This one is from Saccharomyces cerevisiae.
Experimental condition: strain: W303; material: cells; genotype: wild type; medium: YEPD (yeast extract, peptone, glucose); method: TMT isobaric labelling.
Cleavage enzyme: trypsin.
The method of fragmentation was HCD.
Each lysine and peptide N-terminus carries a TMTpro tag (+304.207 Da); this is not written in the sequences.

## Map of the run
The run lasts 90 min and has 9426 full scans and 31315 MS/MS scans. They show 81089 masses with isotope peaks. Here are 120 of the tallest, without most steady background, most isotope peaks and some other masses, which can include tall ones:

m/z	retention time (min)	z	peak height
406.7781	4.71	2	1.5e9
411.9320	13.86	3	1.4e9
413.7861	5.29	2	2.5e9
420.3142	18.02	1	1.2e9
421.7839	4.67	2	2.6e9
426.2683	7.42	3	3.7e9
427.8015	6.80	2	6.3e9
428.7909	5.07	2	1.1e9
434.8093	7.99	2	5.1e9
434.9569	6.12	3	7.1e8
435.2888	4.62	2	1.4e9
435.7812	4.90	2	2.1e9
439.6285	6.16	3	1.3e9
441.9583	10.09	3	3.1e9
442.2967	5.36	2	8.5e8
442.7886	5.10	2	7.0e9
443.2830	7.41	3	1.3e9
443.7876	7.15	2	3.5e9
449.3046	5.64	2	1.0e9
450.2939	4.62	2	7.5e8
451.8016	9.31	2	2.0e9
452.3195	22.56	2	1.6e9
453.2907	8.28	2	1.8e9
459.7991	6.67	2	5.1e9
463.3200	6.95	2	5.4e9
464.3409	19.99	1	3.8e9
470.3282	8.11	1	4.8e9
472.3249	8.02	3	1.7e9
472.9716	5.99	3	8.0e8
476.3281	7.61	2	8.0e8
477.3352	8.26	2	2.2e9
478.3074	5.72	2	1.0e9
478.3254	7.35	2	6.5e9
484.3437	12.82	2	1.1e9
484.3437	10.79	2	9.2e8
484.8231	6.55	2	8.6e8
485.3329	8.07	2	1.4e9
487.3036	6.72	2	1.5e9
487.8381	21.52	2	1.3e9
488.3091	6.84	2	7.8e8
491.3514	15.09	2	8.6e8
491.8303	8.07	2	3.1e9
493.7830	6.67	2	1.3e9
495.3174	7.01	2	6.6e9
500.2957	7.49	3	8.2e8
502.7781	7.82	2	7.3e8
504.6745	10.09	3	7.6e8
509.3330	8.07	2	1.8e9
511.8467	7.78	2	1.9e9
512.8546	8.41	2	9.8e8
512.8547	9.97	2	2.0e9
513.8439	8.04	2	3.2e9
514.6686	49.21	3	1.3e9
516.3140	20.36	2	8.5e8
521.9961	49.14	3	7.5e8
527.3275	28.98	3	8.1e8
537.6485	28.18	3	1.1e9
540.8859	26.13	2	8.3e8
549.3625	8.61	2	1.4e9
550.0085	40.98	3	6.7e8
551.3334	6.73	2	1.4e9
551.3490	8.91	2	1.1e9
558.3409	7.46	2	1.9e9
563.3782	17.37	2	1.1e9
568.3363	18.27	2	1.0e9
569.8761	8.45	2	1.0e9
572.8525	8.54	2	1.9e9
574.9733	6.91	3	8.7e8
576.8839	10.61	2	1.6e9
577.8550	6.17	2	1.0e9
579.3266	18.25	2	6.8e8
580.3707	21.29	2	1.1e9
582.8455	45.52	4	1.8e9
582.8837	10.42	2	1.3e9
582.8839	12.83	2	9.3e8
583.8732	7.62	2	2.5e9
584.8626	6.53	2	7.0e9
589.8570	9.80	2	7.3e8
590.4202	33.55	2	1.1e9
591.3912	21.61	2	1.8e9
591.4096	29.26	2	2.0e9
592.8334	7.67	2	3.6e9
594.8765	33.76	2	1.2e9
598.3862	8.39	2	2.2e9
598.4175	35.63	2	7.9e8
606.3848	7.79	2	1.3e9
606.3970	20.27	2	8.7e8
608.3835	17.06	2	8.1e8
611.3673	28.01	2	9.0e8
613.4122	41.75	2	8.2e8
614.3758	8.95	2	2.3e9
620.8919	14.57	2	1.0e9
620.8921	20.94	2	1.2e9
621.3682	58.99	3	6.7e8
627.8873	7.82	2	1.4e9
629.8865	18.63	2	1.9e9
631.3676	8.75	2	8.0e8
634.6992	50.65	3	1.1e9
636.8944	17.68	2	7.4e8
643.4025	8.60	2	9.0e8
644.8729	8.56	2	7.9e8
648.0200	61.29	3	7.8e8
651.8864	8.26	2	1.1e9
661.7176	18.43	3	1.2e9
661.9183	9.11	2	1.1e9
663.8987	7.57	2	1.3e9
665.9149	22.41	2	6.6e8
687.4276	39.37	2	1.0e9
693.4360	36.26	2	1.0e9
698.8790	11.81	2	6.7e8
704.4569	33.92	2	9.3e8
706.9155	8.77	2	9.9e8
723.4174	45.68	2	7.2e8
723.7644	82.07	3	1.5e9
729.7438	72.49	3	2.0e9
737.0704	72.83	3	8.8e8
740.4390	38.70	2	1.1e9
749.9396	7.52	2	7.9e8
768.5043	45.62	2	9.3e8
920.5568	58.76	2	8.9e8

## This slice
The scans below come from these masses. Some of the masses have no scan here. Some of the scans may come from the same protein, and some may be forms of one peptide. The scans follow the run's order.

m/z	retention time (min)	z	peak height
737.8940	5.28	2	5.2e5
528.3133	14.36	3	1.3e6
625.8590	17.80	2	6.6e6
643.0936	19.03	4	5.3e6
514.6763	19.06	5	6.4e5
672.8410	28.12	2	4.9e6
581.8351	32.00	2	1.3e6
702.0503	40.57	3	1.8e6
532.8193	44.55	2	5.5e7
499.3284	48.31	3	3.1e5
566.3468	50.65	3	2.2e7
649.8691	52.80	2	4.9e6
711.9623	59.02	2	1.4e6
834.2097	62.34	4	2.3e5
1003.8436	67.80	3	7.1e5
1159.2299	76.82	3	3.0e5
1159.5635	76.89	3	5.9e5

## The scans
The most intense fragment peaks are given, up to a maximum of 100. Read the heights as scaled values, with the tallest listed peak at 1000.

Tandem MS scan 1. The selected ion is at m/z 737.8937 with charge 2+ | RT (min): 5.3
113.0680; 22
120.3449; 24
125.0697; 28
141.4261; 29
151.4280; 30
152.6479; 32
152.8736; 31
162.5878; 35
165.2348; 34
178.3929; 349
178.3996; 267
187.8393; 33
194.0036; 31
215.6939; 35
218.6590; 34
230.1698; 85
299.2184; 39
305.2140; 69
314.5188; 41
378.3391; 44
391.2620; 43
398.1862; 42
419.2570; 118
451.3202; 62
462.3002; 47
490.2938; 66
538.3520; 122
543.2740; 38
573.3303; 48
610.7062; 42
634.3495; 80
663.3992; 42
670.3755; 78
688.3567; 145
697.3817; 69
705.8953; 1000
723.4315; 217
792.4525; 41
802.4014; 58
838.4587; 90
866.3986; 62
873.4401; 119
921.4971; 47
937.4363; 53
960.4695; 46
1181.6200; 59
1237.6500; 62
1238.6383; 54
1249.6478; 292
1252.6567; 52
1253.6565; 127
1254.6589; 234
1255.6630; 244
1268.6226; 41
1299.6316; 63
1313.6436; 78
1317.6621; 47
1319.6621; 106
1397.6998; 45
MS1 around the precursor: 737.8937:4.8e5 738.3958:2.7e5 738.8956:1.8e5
Candidate sequences:
  NAM[+15.9949]DNASK: 99%
Fragment ions: {"cleaved tag": 305.2140, "a1": 391.2620, "b1": 419.2570, "y1": 451.3202, "a2": 462.3002, "b2": 490.2938, "y2": 538.3520, "b3-64": 573.3303, "b4-64": 688.3567, "precursor-64(2+)": 705.8953, "y4": 723.4315, "b5-64": 802.4014, "y5": 838.4587, "b5": 866.3986, "b6-64": 873.4401, "y6-64": 921.4971, "b6": 937.4363, "b7-64": 960.4695}

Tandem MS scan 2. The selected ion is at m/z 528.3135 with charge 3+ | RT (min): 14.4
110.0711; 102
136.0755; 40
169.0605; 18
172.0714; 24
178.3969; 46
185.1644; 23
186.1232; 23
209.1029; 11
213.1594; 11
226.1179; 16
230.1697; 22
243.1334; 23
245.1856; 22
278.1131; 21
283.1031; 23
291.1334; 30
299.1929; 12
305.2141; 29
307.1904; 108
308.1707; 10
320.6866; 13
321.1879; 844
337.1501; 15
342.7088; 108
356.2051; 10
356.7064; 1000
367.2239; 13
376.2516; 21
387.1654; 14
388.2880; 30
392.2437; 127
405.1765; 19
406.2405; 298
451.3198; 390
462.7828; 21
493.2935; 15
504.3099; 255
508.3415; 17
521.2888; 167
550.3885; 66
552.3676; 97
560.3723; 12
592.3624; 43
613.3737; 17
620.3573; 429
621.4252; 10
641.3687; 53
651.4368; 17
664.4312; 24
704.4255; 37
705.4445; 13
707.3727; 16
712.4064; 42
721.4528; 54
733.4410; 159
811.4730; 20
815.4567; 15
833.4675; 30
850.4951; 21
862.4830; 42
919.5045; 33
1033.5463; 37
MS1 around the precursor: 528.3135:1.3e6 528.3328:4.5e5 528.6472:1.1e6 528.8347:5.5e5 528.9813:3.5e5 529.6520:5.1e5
Candidate sequences:
  SEVIEGNVK: 99%
Fragment ions: {"cleaved tag": 305.2141, "b1": 392.2437, "y1": 451.3198, "a2": 493.2935, "b2": 521.2888, "y2": 550.3885, "a3": 592.3624, "b3": 620.3573, "y3": 664.4312, "y4-17": 704.4255, "a4": 705.4445, "y4": 721.4528, "b4": 733.4410, "y5-17": 833.4675, "y5": 850.4951, "b5": 862.4830, "b6": 919.5045, "b7": 1033.5463}

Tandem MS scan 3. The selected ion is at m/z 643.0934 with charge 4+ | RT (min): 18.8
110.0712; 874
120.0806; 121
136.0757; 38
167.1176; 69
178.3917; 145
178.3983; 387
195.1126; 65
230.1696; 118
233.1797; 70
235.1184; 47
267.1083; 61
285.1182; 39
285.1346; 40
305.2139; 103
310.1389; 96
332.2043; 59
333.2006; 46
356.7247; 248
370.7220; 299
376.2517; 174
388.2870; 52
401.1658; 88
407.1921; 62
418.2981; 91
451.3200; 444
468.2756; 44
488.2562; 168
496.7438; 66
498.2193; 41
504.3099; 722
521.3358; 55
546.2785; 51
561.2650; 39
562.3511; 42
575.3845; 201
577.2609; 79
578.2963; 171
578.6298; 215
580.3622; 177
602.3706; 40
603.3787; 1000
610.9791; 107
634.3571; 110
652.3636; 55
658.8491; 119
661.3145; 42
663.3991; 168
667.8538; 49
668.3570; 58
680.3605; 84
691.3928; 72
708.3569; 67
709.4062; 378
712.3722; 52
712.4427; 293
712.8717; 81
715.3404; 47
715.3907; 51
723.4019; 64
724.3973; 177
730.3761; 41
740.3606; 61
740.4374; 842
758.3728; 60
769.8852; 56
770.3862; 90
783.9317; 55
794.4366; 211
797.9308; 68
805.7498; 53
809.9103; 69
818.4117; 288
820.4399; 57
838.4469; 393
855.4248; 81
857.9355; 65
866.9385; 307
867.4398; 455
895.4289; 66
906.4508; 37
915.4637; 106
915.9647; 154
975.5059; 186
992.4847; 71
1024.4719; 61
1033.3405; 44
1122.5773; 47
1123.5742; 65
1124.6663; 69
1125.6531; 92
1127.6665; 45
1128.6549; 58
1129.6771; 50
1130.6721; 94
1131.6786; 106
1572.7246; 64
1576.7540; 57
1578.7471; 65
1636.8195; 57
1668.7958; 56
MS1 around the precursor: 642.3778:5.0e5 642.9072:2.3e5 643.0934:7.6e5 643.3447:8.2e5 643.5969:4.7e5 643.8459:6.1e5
Candidate sequences:
  AQVHPPPDSTLFHEEEK: 99%
Fragment ions: {"Imm-H": 110.0712, "Imm-F": 120.0806, "internal PP-28": 167.1176, "internal PP": 195.1126, "internal HP": 235.1184, "internal HE": 267.1083, "internal FH": 285.1346, "cleaved tag": 305.2139, "internal PPD": 310.1389, "b4(2+)": 370.7220, "b1": 376.2517, "internal PDST": 401.1658, "internal PPPD": 407.1921, "y1": 451.3200, "y5(2+)": 488.2562, "internal PPDST": 498.2193, "b2": 504.3099, "y2-18": 562.3511, "a3": 575.3845, "y12(3+)": 578.2963, "y12(3+) isotope": 578.6298, "y2": 580.3622, "b3": 603.3787, "b10-18(2+)": 658.8491, "internal PDSTLF": 661.3145, "b10(2+)": 667.8538, "b10(2+) isotope": 668.3570, "y3-18": 691.3928, "y3": 709.4062, "y9(2+)": 712.3722, "a4": 712.4427, "y9(2+) isotope": 712.8717, "b11-18(2+)": 715.3907, "b11(2+)": 724.3973, "b4": 740.4374, "y10(2+)": 769.8852, "y10(2+) isotope": 770.3862, "b12(2+)": 797.9308, "y11(2+)": 818.4117, "y4-18": 820.4399, "y4": 838.4469, "y12(2+)": 866.9385, "y12(2+) isotope": 867.4398, "y13(2+)": 915.4637, "y13(2+) isotope": 915.9647, "y5": 975.5059, "y6": 1122.5773, "y6 isotope": 1123.5742}

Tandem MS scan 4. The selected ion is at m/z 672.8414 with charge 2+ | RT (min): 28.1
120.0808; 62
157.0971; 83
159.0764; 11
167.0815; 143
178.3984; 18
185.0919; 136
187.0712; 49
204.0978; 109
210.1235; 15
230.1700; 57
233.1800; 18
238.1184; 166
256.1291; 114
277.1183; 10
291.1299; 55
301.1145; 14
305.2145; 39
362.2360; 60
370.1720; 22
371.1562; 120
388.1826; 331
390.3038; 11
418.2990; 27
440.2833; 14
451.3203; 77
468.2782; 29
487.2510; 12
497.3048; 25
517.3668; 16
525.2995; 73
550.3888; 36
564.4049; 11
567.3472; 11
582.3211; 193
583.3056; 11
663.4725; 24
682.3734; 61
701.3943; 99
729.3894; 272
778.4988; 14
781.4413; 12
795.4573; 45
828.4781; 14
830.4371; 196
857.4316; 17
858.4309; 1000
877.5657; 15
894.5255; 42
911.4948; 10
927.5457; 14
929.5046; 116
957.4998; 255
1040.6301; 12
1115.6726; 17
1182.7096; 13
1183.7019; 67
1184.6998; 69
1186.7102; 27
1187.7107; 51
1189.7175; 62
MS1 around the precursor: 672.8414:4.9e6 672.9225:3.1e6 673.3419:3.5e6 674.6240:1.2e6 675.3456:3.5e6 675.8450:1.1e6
Candidate sequences:
  GYGFEVPSAN: 99%
Fragment ions: {"Imm-F": 120.0808, "internal PS-28": 157.0971, "internal SA": 159.0764, "internal PS-18": 167.0815, "internal PS": 185.0919, "y2-17": 187.0712, "y2": 204.0978, "internal PSA-18": 238.1184, "internal PSA": 256.1291, "internal FE": 277.1183, "y3": 291.1299, "cleaved tag": 305.2145, "b1": 362.2360, "y4-18": 370.1720, "y4-17": 371.1562, "y4": 388.1826, "y5": 487.2510, "a2": 497.3048, "b2": 525.2995, "b3": 582.3211, "a4": 701.3943, "b4": 729.3894, "a5": 830.4371, "b5": 858.4309, "a6": 929.5046, "b6": 957.4998}

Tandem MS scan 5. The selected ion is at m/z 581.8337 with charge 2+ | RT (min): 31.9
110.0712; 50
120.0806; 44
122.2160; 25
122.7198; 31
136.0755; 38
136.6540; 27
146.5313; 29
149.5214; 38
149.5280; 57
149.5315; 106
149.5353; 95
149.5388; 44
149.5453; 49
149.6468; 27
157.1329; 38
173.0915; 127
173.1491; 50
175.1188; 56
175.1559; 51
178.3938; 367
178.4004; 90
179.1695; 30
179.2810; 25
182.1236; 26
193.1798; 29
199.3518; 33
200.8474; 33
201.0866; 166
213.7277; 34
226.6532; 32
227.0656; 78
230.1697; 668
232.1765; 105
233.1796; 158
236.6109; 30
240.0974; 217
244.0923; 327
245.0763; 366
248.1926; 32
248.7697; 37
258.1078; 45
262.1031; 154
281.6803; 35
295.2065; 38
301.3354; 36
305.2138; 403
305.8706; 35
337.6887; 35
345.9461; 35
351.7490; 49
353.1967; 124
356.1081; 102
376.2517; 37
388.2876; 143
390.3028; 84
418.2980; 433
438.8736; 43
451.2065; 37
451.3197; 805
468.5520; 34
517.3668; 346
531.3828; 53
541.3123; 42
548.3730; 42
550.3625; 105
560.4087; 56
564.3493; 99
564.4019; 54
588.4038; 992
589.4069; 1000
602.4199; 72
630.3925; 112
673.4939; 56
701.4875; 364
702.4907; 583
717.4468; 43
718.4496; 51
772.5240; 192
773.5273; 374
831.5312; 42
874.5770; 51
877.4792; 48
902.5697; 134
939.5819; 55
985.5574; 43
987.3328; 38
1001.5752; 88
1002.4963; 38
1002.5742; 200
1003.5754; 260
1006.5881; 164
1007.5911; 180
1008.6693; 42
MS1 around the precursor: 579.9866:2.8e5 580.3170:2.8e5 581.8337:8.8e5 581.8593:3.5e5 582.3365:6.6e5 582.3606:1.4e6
Candidate sequences:
  LVAIAEQD: 95%
Fragment ions: {"y2-18": 244.0923, "y2-17": 245.0763, "y2": 262.1031, "cleaved tag": 305.2138, "a1": 390.3028, "b1": 418.2980, "b2": 517.3668, "a3": 560.4087, "b3": 588.4038, "a4": 673.4939, "b4": 701.4875, "b5": 772.5240}

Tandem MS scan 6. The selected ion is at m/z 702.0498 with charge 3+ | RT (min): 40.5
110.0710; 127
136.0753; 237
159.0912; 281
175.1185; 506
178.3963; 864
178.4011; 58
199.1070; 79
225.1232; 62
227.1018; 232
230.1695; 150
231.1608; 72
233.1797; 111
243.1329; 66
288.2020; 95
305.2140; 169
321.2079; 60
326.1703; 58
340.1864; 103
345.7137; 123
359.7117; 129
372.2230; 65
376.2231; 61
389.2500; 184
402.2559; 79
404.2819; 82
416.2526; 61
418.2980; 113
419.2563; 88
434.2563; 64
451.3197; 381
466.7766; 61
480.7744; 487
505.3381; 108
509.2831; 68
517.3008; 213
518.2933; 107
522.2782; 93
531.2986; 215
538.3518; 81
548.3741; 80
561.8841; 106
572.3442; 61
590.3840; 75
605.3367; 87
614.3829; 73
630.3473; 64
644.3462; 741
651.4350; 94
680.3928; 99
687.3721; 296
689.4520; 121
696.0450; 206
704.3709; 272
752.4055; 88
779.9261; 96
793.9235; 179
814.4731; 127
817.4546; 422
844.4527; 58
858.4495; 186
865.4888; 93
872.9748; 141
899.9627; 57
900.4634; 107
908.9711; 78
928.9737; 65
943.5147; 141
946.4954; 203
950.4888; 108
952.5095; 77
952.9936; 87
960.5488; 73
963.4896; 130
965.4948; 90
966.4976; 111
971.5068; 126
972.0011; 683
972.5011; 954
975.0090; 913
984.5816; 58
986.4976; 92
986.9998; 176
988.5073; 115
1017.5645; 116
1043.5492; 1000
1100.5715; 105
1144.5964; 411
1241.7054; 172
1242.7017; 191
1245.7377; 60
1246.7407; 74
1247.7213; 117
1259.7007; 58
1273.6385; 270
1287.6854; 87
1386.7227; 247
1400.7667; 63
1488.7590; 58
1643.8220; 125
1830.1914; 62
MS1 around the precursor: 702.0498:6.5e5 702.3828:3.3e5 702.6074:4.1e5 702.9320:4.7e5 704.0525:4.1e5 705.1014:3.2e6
Candidate sequences:
  RQELETPELWETLR: 99%
Fragment ions: {"Imm-W": 159.0912, "y1": 175.1185, "internal TP": 199.1070, "internal EL-18": 225.1232, "internal PE": 227.1018, "b1(2+)": 231.1608, "internal EL": 243.1329, "y2": 288.2020, "cleaved tag": 305.2140, "internal PEL": 340.1864, "b3(2+)": 359.7117, "y3-17": 372.2230, "y3": 389.2500, "b4(2+)": 416.2526, "b5(2+)": 480.7744, "y4": 518.2933, "y8(2+)": 522.2782, "b6(2+)": 531.2986, "b2-17": 572.3442, "b8(2+)": 644.3462, "precursor-18(3+)": 696.0450, "y5": 704.3709, "b10(2+)": 793.9235, "b4-17": 814.4731, "y6": 817.4546, "b11(2+)": 858.4495, "b12-18(2+)": 899.9627, "b12-17(2+)": 900.4634, "b12(2+)": 908.9711, "b5-17": 943.5147, "y7": 946.4954, "b5": 960.5488, "y8": 1043.5492, "y9": 1144.5964, "y10": 1273.6385, "b8": 1287.6854, "y11": 1386.7227, "b9": 1400.7667, "y13": 1643.8220}

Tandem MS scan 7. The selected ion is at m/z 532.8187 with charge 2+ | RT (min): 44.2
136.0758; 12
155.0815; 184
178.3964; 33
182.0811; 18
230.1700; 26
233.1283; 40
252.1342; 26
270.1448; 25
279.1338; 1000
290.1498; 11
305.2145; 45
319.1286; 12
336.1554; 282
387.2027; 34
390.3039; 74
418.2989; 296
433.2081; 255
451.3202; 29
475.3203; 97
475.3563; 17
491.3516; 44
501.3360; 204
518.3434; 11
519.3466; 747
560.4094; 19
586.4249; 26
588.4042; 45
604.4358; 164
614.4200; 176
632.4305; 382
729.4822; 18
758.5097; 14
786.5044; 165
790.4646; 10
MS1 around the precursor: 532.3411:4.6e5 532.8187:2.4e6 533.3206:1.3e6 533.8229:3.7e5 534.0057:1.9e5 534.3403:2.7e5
Candidate sequences:
  LTIPGPY: 99%
Fragment ions: {"Imm-Y": 136.0758, "internal PG": 155.0815, "y1": 182.0811, "internal PGP": 252.1342, "y2": 279.1338, "cleaved tag": 305.2145, "y3": 336.1554, "a1": 390.3039, "b1": 418.2989, "y4": 433.2081, "a2": 491.3516, "b2-18": 501.3360, "b2": 519.3466, "a3": 604.4358, "b3-18": 614.4200, "b3": 632.4305, "b4": 729.4822, "a5": 758.5097, "b5": 786.5044}

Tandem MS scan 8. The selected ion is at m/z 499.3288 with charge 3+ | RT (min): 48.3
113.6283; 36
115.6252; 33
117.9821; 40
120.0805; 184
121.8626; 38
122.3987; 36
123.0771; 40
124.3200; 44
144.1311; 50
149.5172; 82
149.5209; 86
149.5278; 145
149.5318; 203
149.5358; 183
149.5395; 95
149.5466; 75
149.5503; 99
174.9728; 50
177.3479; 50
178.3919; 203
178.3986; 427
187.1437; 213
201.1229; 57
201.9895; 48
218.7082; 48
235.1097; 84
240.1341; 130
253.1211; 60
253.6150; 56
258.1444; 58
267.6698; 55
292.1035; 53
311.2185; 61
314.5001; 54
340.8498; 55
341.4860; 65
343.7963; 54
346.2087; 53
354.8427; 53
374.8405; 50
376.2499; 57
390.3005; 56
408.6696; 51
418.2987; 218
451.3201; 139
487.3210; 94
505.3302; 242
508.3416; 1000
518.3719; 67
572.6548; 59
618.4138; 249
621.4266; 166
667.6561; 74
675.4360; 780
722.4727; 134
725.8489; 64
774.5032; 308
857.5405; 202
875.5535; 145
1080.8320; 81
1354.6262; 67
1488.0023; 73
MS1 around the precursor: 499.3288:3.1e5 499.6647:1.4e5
Candidate sequences:
  ISLGVTLGK: 99%
Fragment ions: {"internal SL": 201.1229, "internal SLG-18": 240.1341, "internal SLG": 258.1444, "y3(2+)": 311.2185, "a1": 390.3005, "b1": 418.2987, "y1": 451.3201, "b2-18": 487.3210, "b2": 505.3302, "y2": 508.3416, "b3": 618.4138, "y3": 621.4266, "b4": 675.4360, "y4": 722.4727, "b5": 774.5032, "b6-18": 857.5405, "b6": 875.5535}

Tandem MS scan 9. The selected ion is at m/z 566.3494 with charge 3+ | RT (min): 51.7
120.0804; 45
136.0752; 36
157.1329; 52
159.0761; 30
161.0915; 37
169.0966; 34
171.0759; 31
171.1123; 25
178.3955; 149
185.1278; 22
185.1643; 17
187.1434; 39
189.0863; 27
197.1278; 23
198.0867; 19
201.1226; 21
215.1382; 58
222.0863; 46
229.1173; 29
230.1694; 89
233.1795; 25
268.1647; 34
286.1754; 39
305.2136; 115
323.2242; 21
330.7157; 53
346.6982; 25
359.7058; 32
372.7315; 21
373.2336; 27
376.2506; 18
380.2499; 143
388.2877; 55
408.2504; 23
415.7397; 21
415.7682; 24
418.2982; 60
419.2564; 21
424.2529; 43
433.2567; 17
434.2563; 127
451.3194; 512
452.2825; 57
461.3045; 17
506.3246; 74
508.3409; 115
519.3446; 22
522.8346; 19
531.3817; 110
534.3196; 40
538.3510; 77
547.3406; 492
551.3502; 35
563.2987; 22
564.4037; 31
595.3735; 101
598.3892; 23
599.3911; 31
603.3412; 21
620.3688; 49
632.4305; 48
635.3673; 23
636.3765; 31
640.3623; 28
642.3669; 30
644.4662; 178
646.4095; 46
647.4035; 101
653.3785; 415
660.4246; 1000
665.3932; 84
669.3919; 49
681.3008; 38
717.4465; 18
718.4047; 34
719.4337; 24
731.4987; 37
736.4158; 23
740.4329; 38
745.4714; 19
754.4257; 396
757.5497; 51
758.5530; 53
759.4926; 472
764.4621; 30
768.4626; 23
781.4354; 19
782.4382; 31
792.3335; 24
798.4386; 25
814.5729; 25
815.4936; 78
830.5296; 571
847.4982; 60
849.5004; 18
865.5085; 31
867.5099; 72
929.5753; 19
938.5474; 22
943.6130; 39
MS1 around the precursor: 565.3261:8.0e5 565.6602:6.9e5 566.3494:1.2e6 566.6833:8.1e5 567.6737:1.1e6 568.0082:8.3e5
Candidate sequences:
  ELIVAITSDK: 99%
Fragment ions: {"internal AI-28": 157.1329, "internal TS-28": 161.0915, "internal TS-18": 171.0759, "internal VA": 171.1123, "internal AI": 185.1278, "internal IT-28": 187.1434, "internal TS": 189.0863, "internal IT-18": 197.1278, "internal IT": 215.1382, "internal AIT-18": 268.1647, "internal AIT": 286.1754, "cleaved tag": 305.2136, "b1": 434.2563, "y1": 451.3194, "a2": 519.3446, "b2": 547.3406, "a3": 632.4305, "y3-18": 635.3673, "y3": 653.3785, "b3": 660.4246, "a4": 731.4987, "y4-18": 736.4158, "y4": 754.4257, "b4": 759.4926, "b5": 830.5296, "y5-18": 849.5004, "y5": 867.5099, "y6": 938.5474, "b6": 943.6130}

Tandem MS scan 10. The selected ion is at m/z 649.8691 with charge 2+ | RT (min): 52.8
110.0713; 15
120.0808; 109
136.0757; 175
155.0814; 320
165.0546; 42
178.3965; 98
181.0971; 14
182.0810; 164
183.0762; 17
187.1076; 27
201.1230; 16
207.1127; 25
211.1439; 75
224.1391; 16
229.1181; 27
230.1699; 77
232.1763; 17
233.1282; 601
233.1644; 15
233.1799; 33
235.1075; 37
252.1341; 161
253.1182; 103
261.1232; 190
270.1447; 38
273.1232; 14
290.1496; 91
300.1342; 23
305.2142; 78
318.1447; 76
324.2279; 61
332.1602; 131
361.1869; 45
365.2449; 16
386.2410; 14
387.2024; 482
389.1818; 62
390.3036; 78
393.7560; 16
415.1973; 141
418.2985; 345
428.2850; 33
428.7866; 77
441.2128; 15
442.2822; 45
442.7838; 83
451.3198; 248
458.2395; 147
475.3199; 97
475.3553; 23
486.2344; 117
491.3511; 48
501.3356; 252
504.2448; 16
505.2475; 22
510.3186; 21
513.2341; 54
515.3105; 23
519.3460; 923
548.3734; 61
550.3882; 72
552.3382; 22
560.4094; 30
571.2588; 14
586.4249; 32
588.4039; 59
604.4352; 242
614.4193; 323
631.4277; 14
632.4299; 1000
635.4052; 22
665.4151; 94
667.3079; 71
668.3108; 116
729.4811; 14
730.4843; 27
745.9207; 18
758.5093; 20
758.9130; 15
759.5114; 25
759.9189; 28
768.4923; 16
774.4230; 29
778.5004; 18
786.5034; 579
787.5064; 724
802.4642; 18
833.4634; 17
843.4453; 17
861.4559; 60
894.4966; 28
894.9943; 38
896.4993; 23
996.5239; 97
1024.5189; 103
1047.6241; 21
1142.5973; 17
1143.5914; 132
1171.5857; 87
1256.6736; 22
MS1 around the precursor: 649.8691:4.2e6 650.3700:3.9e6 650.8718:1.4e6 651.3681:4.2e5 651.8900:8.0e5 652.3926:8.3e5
Against scan 7, the neutral mass is about 234.10 Da heavier. The peaks in common include that scan's b1, b2, b3, b4, b5 and y1. Shifted by that mass: that scan's y2 to 513.2341 (y4 here), y4 to 667.3079 (y6 here).
Candidate sequences:
  LTIPGPYAY: 99%
Fragment ions: {"Imm-Y": 136.0757, "internal PG": 155.0814, "y1": 182.0810, "internal IP": 211.1439, "internal PY-28": 233.1282, "y2-18": 235.1075, "internal PGP": 252.1341, "y2": 253.1182, "internal PY": 261.1232, "cleaved tag": 305.2142, "internal GPY": 318.1447, "internal PYA": 332.1602, "internal GPYA": 389.1818, "a1": 390.3036, "internal PGPY": 415.1973, "b1": 418.2985, "internal PGPYA": 486.2344, "a2": 491.3511, "b2-18": 501.3356, "y4": 513.2341, "b2": 519.3460, "a3": 604.4352, "b3-18": 614.4193, "b3": 632.4299, "y6": 667.3079, "b4": 729.4811, "a5": 758.5093, "b5-18": 768.4923, "b5": 786.5034}

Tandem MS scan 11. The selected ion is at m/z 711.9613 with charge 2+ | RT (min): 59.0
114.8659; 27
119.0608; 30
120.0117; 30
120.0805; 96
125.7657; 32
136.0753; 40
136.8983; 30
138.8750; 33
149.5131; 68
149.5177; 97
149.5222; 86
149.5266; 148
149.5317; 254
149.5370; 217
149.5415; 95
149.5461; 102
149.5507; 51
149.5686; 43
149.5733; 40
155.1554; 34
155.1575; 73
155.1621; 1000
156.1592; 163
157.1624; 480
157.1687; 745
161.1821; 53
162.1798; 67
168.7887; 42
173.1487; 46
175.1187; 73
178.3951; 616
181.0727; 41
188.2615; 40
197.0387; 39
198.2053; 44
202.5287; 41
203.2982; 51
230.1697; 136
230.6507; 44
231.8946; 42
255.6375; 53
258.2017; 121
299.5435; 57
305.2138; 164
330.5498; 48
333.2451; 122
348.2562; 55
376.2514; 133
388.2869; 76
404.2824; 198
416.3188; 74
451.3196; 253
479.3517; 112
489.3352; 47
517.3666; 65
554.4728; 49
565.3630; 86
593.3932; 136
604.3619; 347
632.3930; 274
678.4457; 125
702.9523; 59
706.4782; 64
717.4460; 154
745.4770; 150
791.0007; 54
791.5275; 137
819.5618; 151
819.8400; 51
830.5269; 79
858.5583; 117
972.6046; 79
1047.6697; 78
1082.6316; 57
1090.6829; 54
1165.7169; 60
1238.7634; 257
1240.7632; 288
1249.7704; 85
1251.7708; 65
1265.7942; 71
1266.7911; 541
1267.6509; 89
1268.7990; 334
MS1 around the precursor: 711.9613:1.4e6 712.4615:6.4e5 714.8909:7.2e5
Candidate sequences:
  VDILLNK: 65%
Fragment ions: {"cleaved tag": 305.2138, "b1": 404.2824, "y1": 451.3196, "y2": 565.3630, "b3": 632.3930, "y3": 678.4457, "precursor-18(2+)": 702.9523, "b4": 745.4770, "y4": 791.5275, "b5": 858.5583, "b6": 972.6046}

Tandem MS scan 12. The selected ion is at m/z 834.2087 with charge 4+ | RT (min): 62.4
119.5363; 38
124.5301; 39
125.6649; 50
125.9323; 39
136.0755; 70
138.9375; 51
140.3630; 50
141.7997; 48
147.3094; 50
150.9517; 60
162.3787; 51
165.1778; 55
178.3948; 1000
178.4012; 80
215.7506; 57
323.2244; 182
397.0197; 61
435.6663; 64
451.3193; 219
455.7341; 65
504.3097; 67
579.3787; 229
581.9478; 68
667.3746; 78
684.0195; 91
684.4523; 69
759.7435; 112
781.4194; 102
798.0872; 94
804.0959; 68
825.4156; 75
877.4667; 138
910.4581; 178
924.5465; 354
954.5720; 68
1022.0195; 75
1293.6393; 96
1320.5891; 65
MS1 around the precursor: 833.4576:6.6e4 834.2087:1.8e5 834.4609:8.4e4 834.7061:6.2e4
Candidate sequences: no peptide assigned

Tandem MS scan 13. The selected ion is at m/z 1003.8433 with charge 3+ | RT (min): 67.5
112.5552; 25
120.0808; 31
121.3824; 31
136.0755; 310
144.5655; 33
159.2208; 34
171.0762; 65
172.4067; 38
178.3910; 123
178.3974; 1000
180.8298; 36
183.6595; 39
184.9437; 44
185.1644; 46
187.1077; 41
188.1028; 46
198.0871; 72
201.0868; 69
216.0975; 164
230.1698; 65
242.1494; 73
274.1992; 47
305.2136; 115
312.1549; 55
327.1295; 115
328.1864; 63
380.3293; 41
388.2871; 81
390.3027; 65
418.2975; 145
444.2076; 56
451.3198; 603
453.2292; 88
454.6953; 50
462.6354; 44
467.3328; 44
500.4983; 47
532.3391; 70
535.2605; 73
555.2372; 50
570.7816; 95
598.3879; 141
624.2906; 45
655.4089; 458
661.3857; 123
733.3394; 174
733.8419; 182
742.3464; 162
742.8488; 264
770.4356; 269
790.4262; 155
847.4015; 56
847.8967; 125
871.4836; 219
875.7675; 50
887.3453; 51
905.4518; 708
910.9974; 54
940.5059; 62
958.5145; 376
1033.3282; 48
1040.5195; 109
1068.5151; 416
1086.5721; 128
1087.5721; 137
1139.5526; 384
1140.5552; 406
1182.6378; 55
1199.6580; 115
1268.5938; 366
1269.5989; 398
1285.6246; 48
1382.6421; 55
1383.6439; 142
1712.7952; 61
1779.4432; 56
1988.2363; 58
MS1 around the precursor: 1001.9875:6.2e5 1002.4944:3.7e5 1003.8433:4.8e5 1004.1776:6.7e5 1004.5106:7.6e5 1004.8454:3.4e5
Candidate sequences:
  INEEDYAENTLDVLQSTDGFK: 99%
Fragment ions: {"Imm-F": 120.0808, "Imm-Y": 136.0755, "internal NT-28": 188.1028, "internal NT-18": 198.0871, "internal AE": 201.0868, "internal NT": 216.0975, "internal LQ": 242.1494, "cleaved tag": 305.2136, "internal LDV": 328.1864, "a1": 390.3027, "b1": 418.2975, "internal NTLD": 444.2076, "y1": 451.3198, "b2": 532.3391, "y2": 598.3879, "y3": 655.4089, "b3": 661.3857, "y4": 770.4356, "b4": 790.4262, "y5": 871.4836, "b5": 905.4518, "y6-18": 940.5059, "y6": 958.5145, "a6": 1040.5195, "b6": 1068.5151, "y7": 1086.5721, "y7 isotope": 1087.5721, "b7": 1139.5526, "b7 isotope": 1140.5552, "y8-17": 1182.6378, "y8": 1199.6580, "b8": 1268.5938, "b8 isotope": 1269.5989, "b9": 1382.6421}

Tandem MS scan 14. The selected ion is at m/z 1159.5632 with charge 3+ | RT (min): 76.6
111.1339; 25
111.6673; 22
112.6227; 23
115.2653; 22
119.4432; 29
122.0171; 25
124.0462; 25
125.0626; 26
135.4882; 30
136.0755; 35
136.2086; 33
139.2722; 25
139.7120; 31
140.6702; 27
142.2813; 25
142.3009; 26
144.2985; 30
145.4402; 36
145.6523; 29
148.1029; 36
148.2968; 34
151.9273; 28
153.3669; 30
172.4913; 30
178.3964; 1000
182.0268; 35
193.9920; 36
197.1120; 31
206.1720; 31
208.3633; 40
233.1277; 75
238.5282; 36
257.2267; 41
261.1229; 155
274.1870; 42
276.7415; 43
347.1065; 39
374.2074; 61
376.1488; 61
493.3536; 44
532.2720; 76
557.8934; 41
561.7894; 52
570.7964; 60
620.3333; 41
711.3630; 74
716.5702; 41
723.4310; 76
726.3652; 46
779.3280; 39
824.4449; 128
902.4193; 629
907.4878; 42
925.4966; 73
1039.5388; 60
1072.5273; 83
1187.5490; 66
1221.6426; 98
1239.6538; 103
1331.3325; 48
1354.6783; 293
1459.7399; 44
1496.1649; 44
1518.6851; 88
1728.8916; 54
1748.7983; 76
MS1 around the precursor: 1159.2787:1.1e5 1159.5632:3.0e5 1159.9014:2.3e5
Candidate sequences:
  GSDFITNTVDPYIVMTTEDAVPGTDEEVR selected as M+1: 90%
Fragment ions: {"Imm-Y": 136.0755, "y2": 274.1870, "internal PYI": 374.2074, "internal DPY": 376.1488, "y4": 532.2720, "b4": 711.3630, "b5": 824.4449, "y8": 902.4193, "b6-18": 907.4878, "b6": 925.4966, "b7": 1039.5388, "y10": 1072.5273, "y11": 1187.5490, "b9-18": 1221.6426, "b9": 1239.6538, "b10": 1354.6783, "y14": 1518.6851, "y16": 1748.7983}

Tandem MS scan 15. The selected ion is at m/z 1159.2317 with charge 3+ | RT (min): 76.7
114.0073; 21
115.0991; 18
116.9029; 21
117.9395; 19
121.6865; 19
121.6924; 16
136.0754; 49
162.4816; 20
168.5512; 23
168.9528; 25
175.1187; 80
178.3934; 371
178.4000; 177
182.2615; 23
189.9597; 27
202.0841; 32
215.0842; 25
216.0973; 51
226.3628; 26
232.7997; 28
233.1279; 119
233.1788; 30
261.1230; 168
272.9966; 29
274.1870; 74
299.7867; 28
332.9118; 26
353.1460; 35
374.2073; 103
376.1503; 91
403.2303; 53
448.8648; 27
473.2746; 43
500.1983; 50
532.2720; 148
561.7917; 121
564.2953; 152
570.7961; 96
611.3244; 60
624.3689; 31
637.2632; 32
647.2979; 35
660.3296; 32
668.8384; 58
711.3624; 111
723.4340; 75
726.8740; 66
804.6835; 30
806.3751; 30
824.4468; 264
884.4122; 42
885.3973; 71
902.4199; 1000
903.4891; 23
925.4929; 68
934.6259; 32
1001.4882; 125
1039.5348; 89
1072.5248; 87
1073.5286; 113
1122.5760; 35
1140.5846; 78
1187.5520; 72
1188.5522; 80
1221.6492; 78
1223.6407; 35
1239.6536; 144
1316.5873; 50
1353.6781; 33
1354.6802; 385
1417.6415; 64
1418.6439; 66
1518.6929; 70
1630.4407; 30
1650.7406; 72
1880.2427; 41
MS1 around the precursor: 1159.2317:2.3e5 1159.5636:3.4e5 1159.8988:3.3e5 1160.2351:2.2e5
Candidate sequences:
  GSDFITNTVDPYIVMTTEDAVPGTDEEVR: 99%
Fragment ions: {"Imm-Y": 136.0754, "y1": 175.1187, "internal TN": 216.0973, "internal PY-28": 233.1279, "internal PY": 261.1230, "y2": 274.1870, "internal PYI": 374.2073, "internal DPY": 376.1503, "y3": 403.2303, "internal PYIV": 473.2746, "internal PGTDE": 500.1983, "y4": 532.2720, "b3": 564.2953, "y5": 647.2979, "b4": 711.3624, "b5": 824.4468, "y8-18": 884.4122, "y8-17": 885.3973, "y8": 902.4199, "b6": 925.4929, "y9": 1001.4882, "b7": 1039.5348, "y10": 1072.5248, "y10 isotope": 1073.5286, "b8-18": 1122.5760, "b8": 1140.5846, "y11": 1187.5520, "y11 isotope": 1188.5522, "b9-18": 1221.6492, "b9": 1239.6536, "y12": 1316.5873, "b10": 1354.6802, "y13": 1417.6415, "y13 isotope": 1418.6439, "y14": 1518.6929}

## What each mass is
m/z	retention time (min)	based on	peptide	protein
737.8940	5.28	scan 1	NAM[+15.9949]DNASK	ATP3
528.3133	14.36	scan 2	SEVIEGNVK	FPR1
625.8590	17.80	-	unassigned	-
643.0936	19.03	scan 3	AQVHPPPDSTLFHEEEK	TCB3
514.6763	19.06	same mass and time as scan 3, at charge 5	AQVHPPPDSTLFHEEEK	TCB3
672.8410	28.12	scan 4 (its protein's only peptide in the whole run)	GYGFEVPSAN	COX17 (rests on one peptide)
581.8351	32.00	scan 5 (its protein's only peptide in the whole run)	LVAIAEQD	SCL1 (rests on one peptide)
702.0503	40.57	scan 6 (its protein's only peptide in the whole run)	RQELETPELWETLR	MRH4 (rests on one peptide)
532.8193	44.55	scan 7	LTIPGPY	FPR1
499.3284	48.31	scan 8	ISLGVTLGK	TCB3
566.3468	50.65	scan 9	ELIVAITSDK	ATP3
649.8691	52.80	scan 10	LTIPGPYAY	FPR1
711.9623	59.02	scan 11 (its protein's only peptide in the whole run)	VDILLNK (uncertain)	STE3, if the peptide is right (rests on one peptide)
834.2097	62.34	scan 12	unassigned	-
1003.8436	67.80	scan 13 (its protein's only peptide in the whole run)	INEEDYAENTLDVLQSTDGFK	SRP102 (rests on one peptide)
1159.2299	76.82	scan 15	GSDFITNTVDPYIVMTTEDAVPGTDEEVR	TCB3
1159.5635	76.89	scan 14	GSDFITNTVDPYIVMTTEDAVPGTDEEVR selected as M+1	TCB3

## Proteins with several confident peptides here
- Scans 1 and 9: 2 peptides of ATP synthase subunit gamma, mitochondrial (ATP3, P38077). These scans cover residues 105-114 and 268-275 of its 311 residues.
- Scans 2, 7 and 10: 3 peptides of FK506-binding protein 1 (FPR1, P20081). These scans cover residues 2-10 and 81-89 of its 114 residues.
- Scans 3, 8, 14 and 15: 3 peptides of Tricalbin-3 (TCB3, Q03640). These scans cover residues 6-22, 375-383 and 505-533 of its 1545 residues.